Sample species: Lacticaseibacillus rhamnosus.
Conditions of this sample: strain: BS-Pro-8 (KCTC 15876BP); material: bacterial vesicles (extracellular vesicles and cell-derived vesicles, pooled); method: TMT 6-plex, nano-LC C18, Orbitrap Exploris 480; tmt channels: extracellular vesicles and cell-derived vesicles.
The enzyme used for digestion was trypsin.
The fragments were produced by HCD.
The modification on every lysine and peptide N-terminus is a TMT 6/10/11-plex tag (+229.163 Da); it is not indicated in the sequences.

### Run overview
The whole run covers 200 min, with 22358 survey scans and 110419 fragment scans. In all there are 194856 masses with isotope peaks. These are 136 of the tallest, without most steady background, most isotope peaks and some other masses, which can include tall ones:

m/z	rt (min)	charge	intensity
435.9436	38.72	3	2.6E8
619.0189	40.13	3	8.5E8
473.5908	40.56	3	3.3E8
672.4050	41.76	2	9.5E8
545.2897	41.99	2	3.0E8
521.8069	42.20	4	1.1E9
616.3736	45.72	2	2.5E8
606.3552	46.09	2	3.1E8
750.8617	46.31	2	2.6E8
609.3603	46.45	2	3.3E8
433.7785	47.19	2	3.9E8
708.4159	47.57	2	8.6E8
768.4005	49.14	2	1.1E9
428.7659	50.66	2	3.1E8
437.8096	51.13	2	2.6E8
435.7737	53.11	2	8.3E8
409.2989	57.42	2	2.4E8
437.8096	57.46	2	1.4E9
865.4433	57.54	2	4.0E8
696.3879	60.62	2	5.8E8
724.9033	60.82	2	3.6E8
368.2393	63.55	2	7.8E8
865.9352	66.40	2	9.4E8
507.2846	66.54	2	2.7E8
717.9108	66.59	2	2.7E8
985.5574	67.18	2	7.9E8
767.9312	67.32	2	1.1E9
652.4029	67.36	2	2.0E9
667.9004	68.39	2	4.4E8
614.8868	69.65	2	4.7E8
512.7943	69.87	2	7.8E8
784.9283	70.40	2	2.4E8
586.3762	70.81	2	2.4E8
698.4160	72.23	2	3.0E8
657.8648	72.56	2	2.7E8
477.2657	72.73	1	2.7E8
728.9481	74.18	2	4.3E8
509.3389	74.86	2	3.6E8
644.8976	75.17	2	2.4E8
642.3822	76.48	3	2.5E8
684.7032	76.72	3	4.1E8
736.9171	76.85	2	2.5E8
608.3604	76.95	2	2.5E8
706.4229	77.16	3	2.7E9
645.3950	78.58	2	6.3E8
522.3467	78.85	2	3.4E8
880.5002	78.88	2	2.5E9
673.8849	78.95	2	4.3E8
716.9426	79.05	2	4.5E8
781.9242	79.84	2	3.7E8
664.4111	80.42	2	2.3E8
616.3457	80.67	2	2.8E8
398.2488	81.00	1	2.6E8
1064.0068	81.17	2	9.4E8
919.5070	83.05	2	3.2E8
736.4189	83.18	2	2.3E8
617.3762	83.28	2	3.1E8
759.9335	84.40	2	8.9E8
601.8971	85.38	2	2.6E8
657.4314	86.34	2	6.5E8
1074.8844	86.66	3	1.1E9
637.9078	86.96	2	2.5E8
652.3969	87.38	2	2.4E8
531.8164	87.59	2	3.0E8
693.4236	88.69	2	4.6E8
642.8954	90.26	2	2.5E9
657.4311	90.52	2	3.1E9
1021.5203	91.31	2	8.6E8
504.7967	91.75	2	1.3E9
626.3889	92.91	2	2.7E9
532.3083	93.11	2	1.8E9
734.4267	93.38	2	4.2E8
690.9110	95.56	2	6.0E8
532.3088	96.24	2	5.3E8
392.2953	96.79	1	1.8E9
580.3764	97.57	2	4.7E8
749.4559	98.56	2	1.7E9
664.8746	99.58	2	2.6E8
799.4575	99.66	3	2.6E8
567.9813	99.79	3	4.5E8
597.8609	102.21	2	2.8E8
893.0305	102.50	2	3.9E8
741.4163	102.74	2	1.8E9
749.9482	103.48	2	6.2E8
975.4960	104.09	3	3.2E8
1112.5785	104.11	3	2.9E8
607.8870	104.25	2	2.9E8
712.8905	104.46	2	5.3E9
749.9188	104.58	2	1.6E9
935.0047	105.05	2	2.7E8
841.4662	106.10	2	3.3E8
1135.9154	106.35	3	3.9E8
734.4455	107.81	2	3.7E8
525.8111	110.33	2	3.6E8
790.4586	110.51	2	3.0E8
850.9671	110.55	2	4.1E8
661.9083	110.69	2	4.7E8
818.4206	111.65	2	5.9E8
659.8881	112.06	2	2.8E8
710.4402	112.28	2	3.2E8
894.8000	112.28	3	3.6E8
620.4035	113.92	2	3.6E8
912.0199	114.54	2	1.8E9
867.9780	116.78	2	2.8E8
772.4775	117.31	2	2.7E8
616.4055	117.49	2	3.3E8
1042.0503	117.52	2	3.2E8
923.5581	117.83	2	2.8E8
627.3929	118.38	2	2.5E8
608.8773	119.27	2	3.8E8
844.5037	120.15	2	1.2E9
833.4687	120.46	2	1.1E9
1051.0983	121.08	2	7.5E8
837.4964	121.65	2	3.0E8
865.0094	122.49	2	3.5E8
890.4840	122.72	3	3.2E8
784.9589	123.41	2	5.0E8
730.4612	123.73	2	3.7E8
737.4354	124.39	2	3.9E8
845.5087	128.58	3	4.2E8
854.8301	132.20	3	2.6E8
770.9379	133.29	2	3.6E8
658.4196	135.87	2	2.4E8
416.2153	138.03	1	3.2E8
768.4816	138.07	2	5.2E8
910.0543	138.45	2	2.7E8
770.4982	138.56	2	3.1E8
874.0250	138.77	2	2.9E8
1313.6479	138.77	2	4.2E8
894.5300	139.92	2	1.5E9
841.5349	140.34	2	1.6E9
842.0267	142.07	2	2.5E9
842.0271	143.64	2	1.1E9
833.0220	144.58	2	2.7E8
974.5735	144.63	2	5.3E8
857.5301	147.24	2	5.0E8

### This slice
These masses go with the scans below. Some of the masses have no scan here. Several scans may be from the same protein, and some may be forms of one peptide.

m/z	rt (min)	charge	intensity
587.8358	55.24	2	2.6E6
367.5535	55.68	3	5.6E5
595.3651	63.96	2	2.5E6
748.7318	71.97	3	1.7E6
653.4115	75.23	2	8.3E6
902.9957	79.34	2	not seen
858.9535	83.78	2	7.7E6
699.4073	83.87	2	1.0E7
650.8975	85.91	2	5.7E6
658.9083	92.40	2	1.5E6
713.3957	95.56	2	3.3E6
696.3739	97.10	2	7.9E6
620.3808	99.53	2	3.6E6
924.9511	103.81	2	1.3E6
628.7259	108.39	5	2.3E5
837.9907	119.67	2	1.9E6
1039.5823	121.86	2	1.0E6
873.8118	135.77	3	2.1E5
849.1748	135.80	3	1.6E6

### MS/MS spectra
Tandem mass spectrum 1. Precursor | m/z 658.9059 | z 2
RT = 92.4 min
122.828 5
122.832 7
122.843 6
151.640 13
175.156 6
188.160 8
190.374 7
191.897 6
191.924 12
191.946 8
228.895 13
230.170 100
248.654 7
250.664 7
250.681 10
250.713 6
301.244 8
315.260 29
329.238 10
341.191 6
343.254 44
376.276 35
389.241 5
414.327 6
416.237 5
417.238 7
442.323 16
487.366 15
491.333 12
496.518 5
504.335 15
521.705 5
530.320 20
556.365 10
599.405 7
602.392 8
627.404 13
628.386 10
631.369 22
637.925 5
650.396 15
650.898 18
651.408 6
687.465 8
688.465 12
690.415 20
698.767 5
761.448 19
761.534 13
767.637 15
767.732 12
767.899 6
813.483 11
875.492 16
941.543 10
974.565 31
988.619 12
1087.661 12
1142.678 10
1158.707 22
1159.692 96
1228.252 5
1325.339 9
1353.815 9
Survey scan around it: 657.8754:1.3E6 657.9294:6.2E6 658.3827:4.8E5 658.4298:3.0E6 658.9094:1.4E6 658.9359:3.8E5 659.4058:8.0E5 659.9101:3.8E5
Best match: IVNAWQK
Estimated probability: 0.99
Also possible: none
Protein: P-type Ca(2+) transporter (E6L36_05555, A0AB74IB74)
Assignments: 230.170 cleaved tag | 315.260 a(1) | 343.254 b(1) | 376.276 y(1) | 414.327 a(2) | 442.323 b(2) | 504.335 y(2) | 556.365 b(3) | 599.405 a(4) | 627.404 b(4) | 650.396 p-NH3++ | 650.898 p-NH3++ iso1 | 690.415 y(3) | 761.448 y(4) | 813.483 b(5) | 875.492 y(5) | 941.543 b(6) | 974.565 y(6)

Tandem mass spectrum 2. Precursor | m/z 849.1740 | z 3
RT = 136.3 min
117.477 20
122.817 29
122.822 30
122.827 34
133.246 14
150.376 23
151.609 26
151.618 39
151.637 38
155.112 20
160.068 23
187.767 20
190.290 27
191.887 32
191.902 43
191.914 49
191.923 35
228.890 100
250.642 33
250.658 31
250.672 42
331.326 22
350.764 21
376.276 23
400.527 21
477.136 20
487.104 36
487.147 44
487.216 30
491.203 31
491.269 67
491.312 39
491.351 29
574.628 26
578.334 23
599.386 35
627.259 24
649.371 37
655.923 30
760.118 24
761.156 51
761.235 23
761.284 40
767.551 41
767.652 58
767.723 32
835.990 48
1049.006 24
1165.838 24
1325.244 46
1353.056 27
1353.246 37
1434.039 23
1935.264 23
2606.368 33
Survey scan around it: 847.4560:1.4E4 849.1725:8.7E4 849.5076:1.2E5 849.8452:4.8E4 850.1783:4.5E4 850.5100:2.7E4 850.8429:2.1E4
Best match: KLPAVETLGSTDIIASDK
Estimated probability: 0.90
Also possible: none
Protein: P-type Ca(2+) transporter (E6L36_05555, A0AB74IB74)
Assignments: 350.764 b(2)++ | 376.276 y(1) | 578.334 y(3) | 599.386 b(7)++ | 649.371 y(4) | 655.923 b(8)++ | 835.990 b(12)++

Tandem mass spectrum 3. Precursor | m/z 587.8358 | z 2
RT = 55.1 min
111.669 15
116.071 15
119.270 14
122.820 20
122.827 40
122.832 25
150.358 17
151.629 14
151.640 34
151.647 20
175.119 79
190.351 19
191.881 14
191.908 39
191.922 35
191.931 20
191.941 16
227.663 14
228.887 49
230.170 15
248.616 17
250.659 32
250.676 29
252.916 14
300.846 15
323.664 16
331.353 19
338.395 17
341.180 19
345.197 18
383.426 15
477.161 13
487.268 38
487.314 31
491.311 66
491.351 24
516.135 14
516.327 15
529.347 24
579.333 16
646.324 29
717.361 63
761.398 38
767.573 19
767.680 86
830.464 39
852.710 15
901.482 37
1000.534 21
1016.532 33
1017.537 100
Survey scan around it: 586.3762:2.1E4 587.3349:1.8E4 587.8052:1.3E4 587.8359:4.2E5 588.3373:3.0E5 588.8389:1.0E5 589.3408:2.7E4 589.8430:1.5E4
Best match: DTAEAIAVR
Estimated probability: 0.65
Also possible: none
Protein: P-type Ca(2+) transporter (E6L36_05555, A0AB74IB74), if the peptide is right
Assignments: 175.119 y(1) | 230.170 cleaved tag | 345.197 b(1) | 529.347 y(5) | 646.324 b(4) | 717.361 b(5) | 830.464 y(8) | 901.482 b(7)

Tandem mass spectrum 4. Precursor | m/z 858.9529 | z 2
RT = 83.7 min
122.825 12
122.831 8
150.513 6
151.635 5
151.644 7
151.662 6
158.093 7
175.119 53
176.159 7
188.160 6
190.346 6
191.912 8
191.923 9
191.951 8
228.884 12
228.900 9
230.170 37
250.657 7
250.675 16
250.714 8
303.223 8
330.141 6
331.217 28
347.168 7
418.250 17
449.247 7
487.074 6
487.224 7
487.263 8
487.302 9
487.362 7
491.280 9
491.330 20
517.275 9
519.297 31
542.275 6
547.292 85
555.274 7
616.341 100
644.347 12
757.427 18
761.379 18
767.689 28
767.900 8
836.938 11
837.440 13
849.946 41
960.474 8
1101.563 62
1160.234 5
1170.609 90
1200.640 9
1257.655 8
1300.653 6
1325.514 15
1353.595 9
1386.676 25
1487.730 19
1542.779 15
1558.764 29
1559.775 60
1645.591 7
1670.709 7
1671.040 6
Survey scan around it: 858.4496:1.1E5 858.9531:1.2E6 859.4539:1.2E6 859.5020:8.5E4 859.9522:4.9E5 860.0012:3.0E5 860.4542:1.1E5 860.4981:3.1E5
Best match: TSEPLTGADVGIGDR
Estimated probability: 0.99
Also possible: none
Protein: P-type Ca(2+) transporter (E6L36_05555, A0AB74IB74)
Assignments: 158.093 y(1)-NH3 | 175.119 y(1) | 230.170 cleaved tag | 303.223 a(1) | 330.141 y(3)-NH3 | 331.217 b(1) | 347.168 y(3) | 418.250 b(2) | 517.275 y(5) | 519.297 a(3) | 547.292 b(3) | 555.274 int. PLTGAD | 616.341 y(6) | 644.347 b(4) | 757.427 b(5) | 849.946 p-H2O++ | 960.474 y(10) | 1101.563 b(9) | 1170.609 y(12) | 1200.640 b(10) | 1257.655 b(11) | 1386.676 y(14) | 1542.779 b(14)

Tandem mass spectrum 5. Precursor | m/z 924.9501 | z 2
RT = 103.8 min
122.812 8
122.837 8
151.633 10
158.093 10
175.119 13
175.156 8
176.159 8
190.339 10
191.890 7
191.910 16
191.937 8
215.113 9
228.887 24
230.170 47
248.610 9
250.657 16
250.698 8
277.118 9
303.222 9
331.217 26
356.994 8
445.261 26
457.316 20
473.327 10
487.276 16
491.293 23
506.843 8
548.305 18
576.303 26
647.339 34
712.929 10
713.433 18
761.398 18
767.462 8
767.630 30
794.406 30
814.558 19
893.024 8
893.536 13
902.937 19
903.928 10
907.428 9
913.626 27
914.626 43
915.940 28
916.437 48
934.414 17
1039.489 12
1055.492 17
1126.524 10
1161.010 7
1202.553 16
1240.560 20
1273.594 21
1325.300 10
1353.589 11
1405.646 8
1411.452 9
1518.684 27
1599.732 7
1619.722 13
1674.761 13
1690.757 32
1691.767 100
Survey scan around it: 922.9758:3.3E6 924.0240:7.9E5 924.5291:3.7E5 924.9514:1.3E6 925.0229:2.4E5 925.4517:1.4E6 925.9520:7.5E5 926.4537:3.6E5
Best match: TNMAFMNSNITYGR
Estimated probability: 0.99
Also possible: none
Protein: P-type Ca(2+) transporter (E6L36_05555, A0AB74IB74)
Assignments: 158.093 y(1)-NH3 | 175.119 y(1) | 215.113 y(2)-NH3 | 230.170 cleaved tag | 303.222 a(1) | 331.217 b(1) | 445.261 b(2) | 548.305 a(3) | 576.303 b(3) | 647.339 b(4) | 794.406 b(5) | 907.428 b(6)-H2O | 915.940 p-H2O++ | 916.437 p-NH3++ | 1039.489 b(7) | 1055.492 y(9) | 1126.524 b(8) | 1202.553 y(10) | 1240.560 b(9) | 1273.594 y(11) | 1518.684 y(13) | 1599.732 b(12)-H2O | 1674.761 b(13)

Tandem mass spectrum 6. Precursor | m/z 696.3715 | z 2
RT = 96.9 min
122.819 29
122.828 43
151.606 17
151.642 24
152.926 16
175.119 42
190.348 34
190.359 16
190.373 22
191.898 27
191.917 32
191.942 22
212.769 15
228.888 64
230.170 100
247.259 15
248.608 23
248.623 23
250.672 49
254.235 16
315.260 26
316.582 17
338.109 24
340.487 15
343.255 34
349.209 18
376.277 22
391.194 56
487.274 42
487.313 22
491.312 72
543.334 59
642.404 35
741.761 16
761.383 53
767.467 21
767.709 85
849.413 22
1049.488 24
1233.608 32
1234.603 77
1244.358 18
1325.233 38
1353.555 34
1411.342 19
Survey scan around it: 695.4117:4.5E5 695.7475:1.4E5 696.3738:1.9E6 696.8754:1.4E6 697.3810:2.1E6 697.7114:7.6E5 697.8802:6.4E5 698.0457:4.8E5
Best match: IAEVPFDSER
Estimated probability: 0.70
Also possible: none
Protein: P-type Ca(2+) transporter (E6L36_05555, A0AB74IB74), if the peptide is right
Assignments: 175.119 y(1) | 230.170 cleaved tag | 315.260 a(1) | 343.255 b(1) | 391.194 y(3) | 543.334 b(3) | 642.404 b(4) | 849.413 y(7) | 1049.488 y(9)

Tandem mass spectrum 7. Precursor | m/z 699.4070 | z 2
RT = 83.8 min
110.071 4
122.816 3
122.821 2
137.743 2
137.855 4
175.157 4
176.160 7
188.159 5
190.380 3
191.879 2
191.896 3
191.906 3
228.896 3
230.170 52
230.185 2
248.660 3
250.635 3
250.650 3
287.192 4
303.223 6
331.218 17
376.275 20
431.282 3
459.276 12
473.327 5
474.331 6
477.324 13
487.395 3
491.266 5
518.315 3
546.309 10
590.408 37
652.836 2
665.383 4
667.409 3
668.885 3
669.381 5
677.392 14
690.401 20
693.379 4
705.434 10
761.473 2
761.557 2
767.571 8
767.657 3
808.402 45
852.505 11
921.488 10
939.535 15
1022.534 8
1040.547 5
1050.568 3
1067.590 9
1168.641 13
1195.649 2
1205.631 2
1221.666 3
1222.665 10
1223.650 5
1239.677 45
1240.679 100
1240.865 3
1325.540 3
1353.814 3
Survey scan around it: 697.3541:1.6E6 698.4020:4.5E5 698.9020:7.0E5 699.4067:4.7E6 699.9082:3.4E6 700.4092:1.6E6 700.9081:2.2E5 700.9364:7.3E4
Best match: TQSFDLTK
Estimated probability: 0.99
Also possible: none
Protein: P-type Ca(2+) transporter (E6L36_05555, A0AB74IB74)
Assignments: 230.170 cleaved tag | 303.223 a(1) | 331.218 b(1) | 376.275 y(1) | 431.282 a(2) | 459.276 b(2) | 477.324 y(2) | 518.315 a(3) | 546.309 b(3) | 590.408 y(3) | 665.383 a(4) | 690.401 p-H2O++ | 693.379 b(4) | 705.434 y(4) | 808.402 b(5) | 852.505 y(5) | 921.488 b(6) | 939.535 y(6) | 1022.534 b(7) | 1050.568 y(7)-NH3 | 1067.590 y(7)

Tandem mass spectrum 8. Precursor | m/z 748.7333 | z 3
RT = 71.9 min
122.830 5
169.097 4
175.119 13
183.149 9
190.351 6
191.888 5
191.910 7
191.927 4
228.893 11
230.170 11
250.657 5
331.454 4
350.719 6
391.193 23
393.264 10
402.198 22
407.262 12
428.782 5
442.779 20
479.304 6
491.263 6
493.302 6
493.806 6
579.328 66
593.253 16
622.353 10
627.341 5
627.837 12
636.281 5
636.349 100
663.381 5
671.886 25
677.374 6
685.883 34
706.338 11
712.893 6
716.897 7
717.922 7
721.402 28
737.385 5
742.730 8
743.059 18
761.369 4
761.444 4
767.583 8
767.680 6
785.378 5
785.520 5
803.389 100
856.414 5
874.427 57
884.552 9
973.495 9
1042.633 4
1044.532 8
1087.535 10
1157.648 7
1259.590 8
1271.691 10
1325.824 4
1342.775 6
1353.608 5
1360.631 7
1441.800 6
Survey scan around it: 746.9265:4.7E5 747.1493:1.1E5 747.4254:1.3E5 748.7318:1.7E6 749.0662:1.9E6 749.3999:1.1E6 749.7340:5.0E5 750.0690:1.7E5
Best match: RVTNLATGDNVAPLSDSER
Estimated probability: 0.99
Also possible: none
Protein: P-type Ca(2+) transporter (E6L36_05555, A0AB74IB74)
Assignments: 169.097 int. AP | 175.119 y(1) | 230.170 cleaved tag | 350.719 b(4)++ | 391.193 y(3) | 402.198 y(7)++ | 407.262 b(5)++ | 442.779 b(6)++ | 493.302 b(7)++ | 493.806 b(7)++ iso1 | 579.328 b(9)++ | 593.253 y(5) | 627.341 b(10)-H2O++ | 627.837 b(10)-NH3++ | 636.349 b(10)++ | 677.374 b(11)-NH3++ | 685.883 b(11)++ | 706.338 y(6) | 712.893 b(12)-NH3++ | 721.402 b(12)++ | 742.730 p-H2O+++ | 743.059 p-NH3+++ | 785.378 y(7)-H2O | 803.389 y(7) | 856.414 y(8)-H2O | 874.427 y(8) | 884.552 b(6) | 973.495 y(9) | 1087.535 y(10) | 1157.648 b(9) | 1259.590 y(12) | 1271.691 b(10) | 1360.631 y(13) | 1441.800 b(12)

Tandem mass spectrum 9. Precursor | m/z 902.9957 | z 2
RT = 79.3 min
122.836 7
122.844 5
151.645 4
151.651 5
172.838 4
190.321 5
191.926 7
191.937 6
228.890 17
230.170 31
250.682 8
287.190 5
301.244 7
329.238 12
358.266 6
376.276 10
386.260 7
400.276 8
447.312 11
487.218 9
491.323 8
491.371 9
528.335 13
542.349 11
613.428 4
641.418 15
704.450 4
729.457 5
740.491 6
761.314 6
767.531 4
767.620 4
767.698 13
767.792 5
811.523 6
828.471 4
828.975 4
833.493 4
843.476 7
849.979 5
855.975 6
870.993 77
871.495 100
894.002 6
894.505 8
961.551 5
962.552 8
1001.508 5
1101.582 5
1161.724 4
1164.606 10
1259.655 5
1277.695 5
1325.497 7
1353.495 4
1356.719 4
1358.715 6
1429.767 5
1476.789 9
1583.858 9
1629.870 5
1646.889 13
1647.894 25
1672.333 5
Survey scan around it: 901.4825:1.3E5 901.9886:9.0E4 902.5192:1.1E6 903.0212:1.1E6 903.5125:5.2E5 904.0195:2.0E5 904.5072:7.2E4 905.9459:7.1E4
Best match: GVGVVVATGM[Oxidation]QTEVGR
Estimated probability: 0.90
Also possible: none
Protein: P-type Ca(2+) transporter (E6L36_05555, A0AB74IB74)
Assignments: 230.170 cleaved tag | 287.190 b(1) | 358.266 a(2) | 386.260 b(2) | 542.349 b(4) | 641.418 b(5) | 740.491 b(6) | 811.523 b(7) | 870.993 p-CH4SO++ | 871.495 p-CH4SO++ iso1

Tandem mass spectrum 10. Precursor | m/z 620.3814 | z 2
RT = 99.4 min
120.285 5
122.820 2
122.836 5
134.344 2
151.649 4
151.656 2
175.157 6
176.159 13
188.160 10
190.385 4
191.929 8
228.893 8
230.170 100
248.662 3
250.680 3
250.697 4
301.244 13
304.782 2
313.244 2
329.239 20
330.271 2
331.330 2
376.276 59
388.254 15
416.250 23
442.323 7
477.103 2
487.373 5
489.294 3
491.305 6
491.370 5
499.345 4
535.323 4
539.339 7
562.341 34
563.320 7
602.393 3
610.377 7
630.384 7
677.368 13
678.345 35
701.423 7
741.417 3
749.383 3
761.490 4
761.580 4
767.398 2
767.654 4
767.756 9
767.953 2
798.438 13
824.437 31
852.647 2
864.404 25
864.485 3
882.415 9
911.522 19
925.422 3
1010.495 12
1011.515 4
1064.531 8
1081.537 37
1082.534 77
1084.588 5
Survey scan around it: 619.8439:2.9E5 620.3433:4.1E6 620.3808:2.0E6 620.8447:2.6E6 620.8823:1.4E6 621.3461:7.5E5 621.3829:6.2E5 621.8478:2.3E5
Best match: VLGMAYK
Estimated probability: 0.99
Also possible: none
Protein: P-type Ca(2+) transporter (E6L36_05555, A0AB74IB74)
Assignments: 230.170 cleaved tag | 301.244 a(1) | 329.239 b(1) | 376.276 y(1) | 442.323 b(2) | 499.345 b(3) | 539.339 y(2) | 602.393 a(4) | 610.377 y(3) | 630.384 b(4) | 701.423 b(5) | 741.417 y(4) | 798.438 y(5) | 864.485 b(6) | 911.522 y(6)

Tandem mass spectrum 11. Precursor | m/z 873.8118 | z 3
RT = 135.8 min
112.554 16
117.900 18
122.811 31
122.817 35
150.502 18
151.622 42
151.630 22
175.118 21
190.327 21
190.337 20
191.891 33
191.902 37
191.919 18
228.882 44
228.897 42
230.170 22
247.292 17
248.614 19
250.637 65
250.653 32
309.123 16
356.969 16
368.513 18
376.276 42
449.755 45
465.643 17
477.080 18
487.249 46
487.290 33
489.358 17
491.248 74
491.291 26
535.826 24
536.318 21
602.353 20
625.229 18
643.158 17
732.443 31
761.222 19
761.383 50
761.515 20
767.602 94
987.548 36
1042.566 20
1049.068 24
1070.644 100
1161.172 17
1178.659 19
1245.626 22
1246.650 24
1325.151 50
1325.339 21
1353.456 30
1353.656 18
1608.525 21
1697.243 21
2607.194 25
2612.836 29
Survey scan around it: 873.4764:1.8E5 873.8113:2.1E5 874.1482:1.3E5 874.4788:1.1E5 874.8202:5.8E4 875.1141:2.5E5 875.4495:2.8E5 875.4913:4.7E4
Best match: IAGMINSAEETTTPLQENLK with an M+1 precursor
Estimated probability: 0.90
Also possible: none
Protein: P-type Ca(2+) transporter (E6L36_05555, A0AB74IB74)
Assignments: 230.170 cleaved tag | 376.276 y(1) | 487.290 y(6)++ | 489.358 y(2) | 535.826 y(7)++ | 602.353 b(4) | 732.443 y(4) | 987.548 b(8) | 1070.644 y(7) | 1245.626 b(10)

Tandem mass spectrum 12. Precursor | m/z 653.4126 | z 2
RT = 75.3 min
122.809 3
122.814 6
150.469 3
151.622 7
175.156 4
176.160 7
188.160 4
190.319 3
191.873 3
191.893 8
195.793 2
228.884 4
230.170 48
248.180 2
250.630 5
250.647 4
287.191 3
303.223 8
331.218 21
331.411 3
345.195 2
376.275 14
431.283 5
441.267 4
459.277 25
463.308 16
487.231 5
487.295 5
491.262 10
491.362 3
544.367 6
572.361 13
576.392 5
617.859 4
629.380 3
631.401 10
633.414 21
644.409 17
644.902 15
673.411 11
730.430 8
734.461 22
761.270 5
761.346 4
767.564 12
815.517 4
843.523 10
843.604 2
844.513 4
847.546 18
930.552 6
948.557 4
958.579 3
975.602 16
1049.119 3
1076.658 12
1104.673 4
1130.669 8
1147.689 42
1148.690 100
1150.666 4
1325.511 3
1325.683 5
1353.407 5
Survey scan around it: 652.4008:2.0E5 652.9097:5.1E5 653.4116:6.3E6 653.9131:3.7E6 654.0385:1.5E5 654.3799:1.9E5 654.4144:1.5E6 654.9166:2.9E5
Best match: TQLTGLSK
Estimated probability: 0.99
Also possible: none
Protein: P-type Ca(2+) transporter (E6L36_05555, A0AB74IB74)
Assignments: 230.170 cleaved tag | 303.223 a(1) | 331.218 b(1) | 376.275 y(1) | 431.283 a(2) | 441.267 b(2)-H2O | 459.277 b(2) | 463.308 y(2) | 544.367 a(3) | 572.361 b(3) | 576.392 y(3) | 633.414 y(4) | 644.409 p-H2O++ | 644.902 p-NH3++ | 673.411 b(4) | 730.430 b(5) | 734.461 y(5) | 847.546 y(6) | 930.552 b(7) | 958.579 y(7)-NH3 | 975.602 y(7)

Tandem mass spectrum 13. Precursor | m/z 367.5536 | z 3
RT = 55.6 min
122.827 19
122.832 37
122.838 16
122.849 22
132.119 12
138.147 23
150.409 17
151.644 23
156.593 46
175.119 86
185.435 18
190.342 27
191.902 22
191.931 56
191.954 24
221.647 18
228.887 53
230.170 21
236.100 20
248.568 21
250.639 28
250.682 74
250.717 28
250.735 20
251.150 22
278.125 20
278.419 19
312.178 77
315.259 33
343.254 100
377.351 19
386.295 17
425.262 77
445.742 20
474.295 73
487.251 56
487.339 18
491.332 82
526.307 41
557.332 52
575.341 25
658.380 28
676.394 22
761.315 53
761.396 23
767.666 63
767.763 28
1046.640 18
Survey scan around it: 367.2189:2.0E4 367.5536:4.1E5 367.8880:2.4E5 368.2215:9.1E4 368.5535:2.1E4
Best match: LMTTLHR
Estimated probability: 0.90
Also possible: none
Protein: P-type Ca(2+) transporter (E6L36_05555, A0AB74IB74)
Assignments: 156.593 y(2)++ | 175.119 y(1) | 230.170 cleaved tag | 312.178 y(2) | 315.259 a(1) | 343.254 b(1) | 425.262 y(3) | 474.295 b(2) | 526.307 y(4) | 557.332 b(3)-H2O | 575.341 b(3) | 658.380 b(4)-H2O | 676.394 b(4)

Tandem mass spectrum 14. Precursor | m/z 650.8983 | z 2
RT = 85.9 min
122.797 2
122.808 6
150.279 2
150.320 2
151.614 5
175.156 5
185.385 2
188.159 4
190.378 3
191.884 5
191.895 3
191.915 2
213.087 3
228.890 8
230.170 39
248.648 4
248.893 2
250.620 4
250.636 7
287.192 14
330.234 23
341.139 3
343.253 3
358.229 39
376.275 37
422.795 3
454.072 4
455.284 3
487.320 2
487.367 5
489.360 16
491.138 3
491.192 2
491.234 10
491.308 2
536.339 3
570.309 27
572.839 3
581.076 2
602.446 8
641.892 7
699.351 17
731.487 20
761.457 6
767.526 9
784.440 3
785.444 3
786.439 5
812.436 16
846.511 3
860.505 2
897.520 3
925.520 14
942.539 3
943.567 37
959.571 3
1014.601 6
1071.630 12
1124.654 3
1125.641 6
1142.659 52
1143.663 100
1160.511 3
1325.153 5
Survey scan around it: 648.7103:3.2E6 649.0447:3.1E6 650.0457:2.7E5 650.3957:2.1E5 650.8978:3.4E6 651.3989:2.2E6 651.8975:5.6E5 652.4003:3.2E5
Best match: GAPDELLK
Estimated probability: 0.99
Also possible: none
Protein: P-type Ca(2+) transporter (E6L36_05555, A0AB74IB74)
Assignments: 213.087 int. PD | 230.170 cleaved tag | 287.192 b(1) | 330.234 a(2) | 358.229 b(2) | 376.275 y(1) | 455.284 b(3) | 489.360 y(2) | 570.309 b(4) | 602.446 y(3) | 641.892 p-H2O++ | 699.351 b(5) | 731.487 y(4) | 784.440 a(6) | 812.436 b(6) | 846.511 y(5) | 897.520 a(7) | 925.520 b(7) | 943.567 y(6) | 1014.601 y(7)

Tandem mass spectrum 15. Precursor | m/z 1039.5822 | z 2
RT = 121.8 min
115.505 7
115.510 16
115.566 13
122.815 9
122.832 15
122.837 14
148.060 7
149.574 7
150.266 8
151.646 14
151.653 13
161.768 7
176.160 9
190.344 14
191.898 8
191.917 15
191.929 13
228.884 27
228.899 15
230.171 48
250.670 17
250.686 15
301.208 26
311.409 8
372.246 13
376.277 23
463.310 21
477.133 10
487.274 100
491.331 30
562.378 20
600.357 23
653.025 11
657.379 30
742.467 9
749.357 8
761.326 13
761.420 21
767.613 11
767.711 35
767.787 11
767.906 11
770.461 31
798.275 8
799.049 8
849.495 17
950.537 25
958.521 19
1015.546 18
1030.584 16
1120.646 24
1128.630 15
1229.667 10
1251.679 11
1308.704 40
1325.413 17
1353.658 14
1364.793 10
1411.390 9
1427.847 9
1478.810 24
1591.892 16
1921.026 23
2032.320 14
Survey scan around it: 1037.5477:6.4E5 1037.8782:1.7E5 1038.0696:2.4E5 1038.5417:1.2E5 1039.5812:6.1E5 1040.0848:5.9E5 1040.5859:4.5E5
Best match: AADIGIGMGITGTEVSK
Estimated probability: 0.99
Also possible: none
Protein: P-type Ca(2+) transporter (E6L36_05555, A0AB74IB74)
Assignments: 230.171 cleaved tag | 301.208 b(1) | 372.246 b(2) | 376.277 y(1) | 463.310 y(2) | 487.274 b(3) | 562.378 y(3) | 600.357 b(4) | 657.379 b(5) | 742.467 a(6) | 770.461 b(6) | 849.495 y(6) | 950.537 y(7) | 958.521 b(8) | 1015.546 b(9) | 1030.584 p-H2O++ | 1120.646 y(9) | 1128.630 b(10) | 1229.667 b(11) | 1251.679 y(10) | 1308.704 y(11) | 1478.810 y(13) | 1591.892 y(14)

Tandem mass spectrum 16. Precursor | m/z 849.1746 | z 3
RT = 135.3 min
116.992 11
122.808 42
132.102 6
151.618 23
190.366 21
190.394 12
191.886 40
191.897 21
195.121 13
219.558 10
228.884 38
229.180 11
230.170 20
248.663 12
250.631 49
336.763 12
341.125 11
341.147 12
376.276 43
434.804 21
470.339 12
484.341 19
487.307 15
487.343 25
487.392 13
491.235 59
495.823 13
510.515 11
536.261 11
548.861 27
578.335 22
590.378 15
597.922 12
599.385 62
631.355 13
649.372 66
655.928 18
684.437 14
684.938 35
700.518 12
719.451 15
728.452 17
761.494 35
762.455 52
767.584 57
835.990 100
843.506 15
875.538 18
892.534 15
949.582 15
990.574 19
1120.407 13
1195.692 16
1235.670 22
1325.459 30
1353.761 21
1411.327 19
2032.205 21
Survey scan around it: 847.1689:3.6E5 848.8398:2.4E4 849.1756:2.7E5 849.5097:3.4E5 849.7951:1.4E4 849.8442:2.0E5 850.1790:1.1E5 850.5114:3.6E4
The same precursor as scan 2. Shared peaks include scan 2's b(7)++, b(8)++, b(12)++, y(1), y(3) and y(4).
Best match: KLPAVETLGSTDIIASDK
Estimated probability: 0.99
Also possible: none
Protein: P-type Ca(2+) transporter (E6L36_05555, A0AB74IB74)
Assignments: 230.170 cleaved tag | 376.276 y(1) | 434.804 b(4)++ | 484.341 b(5)++ | 548.861 b(6)++ | 578.335 y(3) | 590.378 b(7)-H2O++ | 599.385 b(7)++ | 649.372 y(4) | 655.928 b(8)++ | 684.437 b(9)++ | 700.518 b(2) | 762.455 y(5) | 835.990 b(12)++ | 843.506 p-NH3+++ | 875.538 y(6) | 892.534 b(13)++ | 990.574 y(7) | 1235.670 y(10)

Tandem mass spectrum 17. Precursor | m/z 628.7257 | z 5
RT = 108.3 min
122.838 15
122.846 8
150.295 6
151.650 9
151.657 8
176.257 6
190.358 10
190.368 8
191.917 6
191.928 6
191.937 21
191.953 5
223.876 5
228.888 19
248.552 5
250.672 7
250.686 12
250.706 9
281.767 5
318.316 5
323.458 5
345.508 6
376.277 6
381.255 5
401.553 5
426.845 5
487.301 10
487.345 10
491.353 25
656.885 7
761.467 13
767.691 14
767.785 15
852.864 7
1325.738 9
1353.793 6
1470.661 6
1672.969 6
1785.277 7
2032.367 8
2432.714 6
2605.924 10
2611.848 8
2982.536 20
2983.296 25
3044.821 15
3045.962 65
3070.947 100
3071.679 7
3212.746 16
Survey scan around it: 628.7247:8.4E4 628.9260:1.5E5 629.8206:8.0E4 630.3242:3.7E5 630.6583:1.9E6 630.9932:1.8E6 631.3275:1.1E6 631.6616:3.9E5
Best match: unknown

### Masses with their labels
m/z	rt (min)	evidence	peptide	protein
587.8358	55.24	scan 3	DTAEAIAVR (uncertain)	P-type Ca(2+) transporter (A0AB74IB74), if the peptide is right
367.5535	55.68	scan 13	LMTTLHR	P-type Ca(2+) transporter (A0AB74IB74)
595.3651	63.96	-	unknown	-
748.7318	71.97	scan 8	RVTNLATGDNVAPLSDSER	P-type Ca(2+) transporter (A0AB74IB74)
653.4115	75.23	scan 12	TQLTGLSK	P-type Ca(2+) transporter (A0AB74IB74)
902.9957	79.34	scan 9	GVGVVVATGM[Oxidation]QTEVGR	P-type Ca(2+) transporter (A0AB74IB74)
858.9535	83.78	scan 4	TSEPLTGADVGIGDR	P-type Ca(2+) transporter (A0AB74IB74)
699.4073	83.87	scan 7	TQSFDLTK	P-type Ca(2+) transporter (A0AB74IB74)
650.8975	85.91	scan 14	GAPDELLK	P-type Ca(2+) transporter (A0AB74IB74)
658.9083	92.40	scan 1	IVNAWQK	P-type Ca(2+) transporter (A0AB74IB74)
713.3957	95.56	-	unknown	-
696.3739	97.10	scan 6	IAEVPFDSER (uncertain)	P-type Ca(2+) transporter (A0AB74IB74), if the peptide is right
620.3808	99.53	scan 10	VLGMAYK	P-type Ca(2+) transporter (A0AB74IB74)
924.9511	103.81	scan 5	TNMAFMNSNITYGR	P-type Ca(2+) transporter (A0AB74IB74)
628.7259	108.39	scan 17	unknown	-
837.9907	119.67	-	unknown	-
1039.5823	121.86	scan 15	AADIGIGMGITGTEVSK	P-type Ca(2+) transporter (A0AB74IB74)
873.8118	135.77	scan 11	IAGMINSAEETTTPLQENLK with an M+1 precursor	P-type Ca(2+) transporter (A0AB74IB74)
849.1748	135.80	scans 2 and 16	KLPAVETLGSTDIIASDK	P-type Ca(2+) transporter (A0AB74IB74)

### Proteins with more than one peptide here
- Scans 1, 2, 4, 5, 7, 8, 9, 10, 11, 12, 13, 14, 15 and 16: 13 peptides of P-type Ca(2+) transporter (E6L36_05555, A0AB74IB74). These scans cover residues 20-27, 178-242, 314-331, 397-404, 423-429, 441-467, 484-490, 602-608 and 628-644 of its 887 residues. Scans 3 and 6 may belong here too.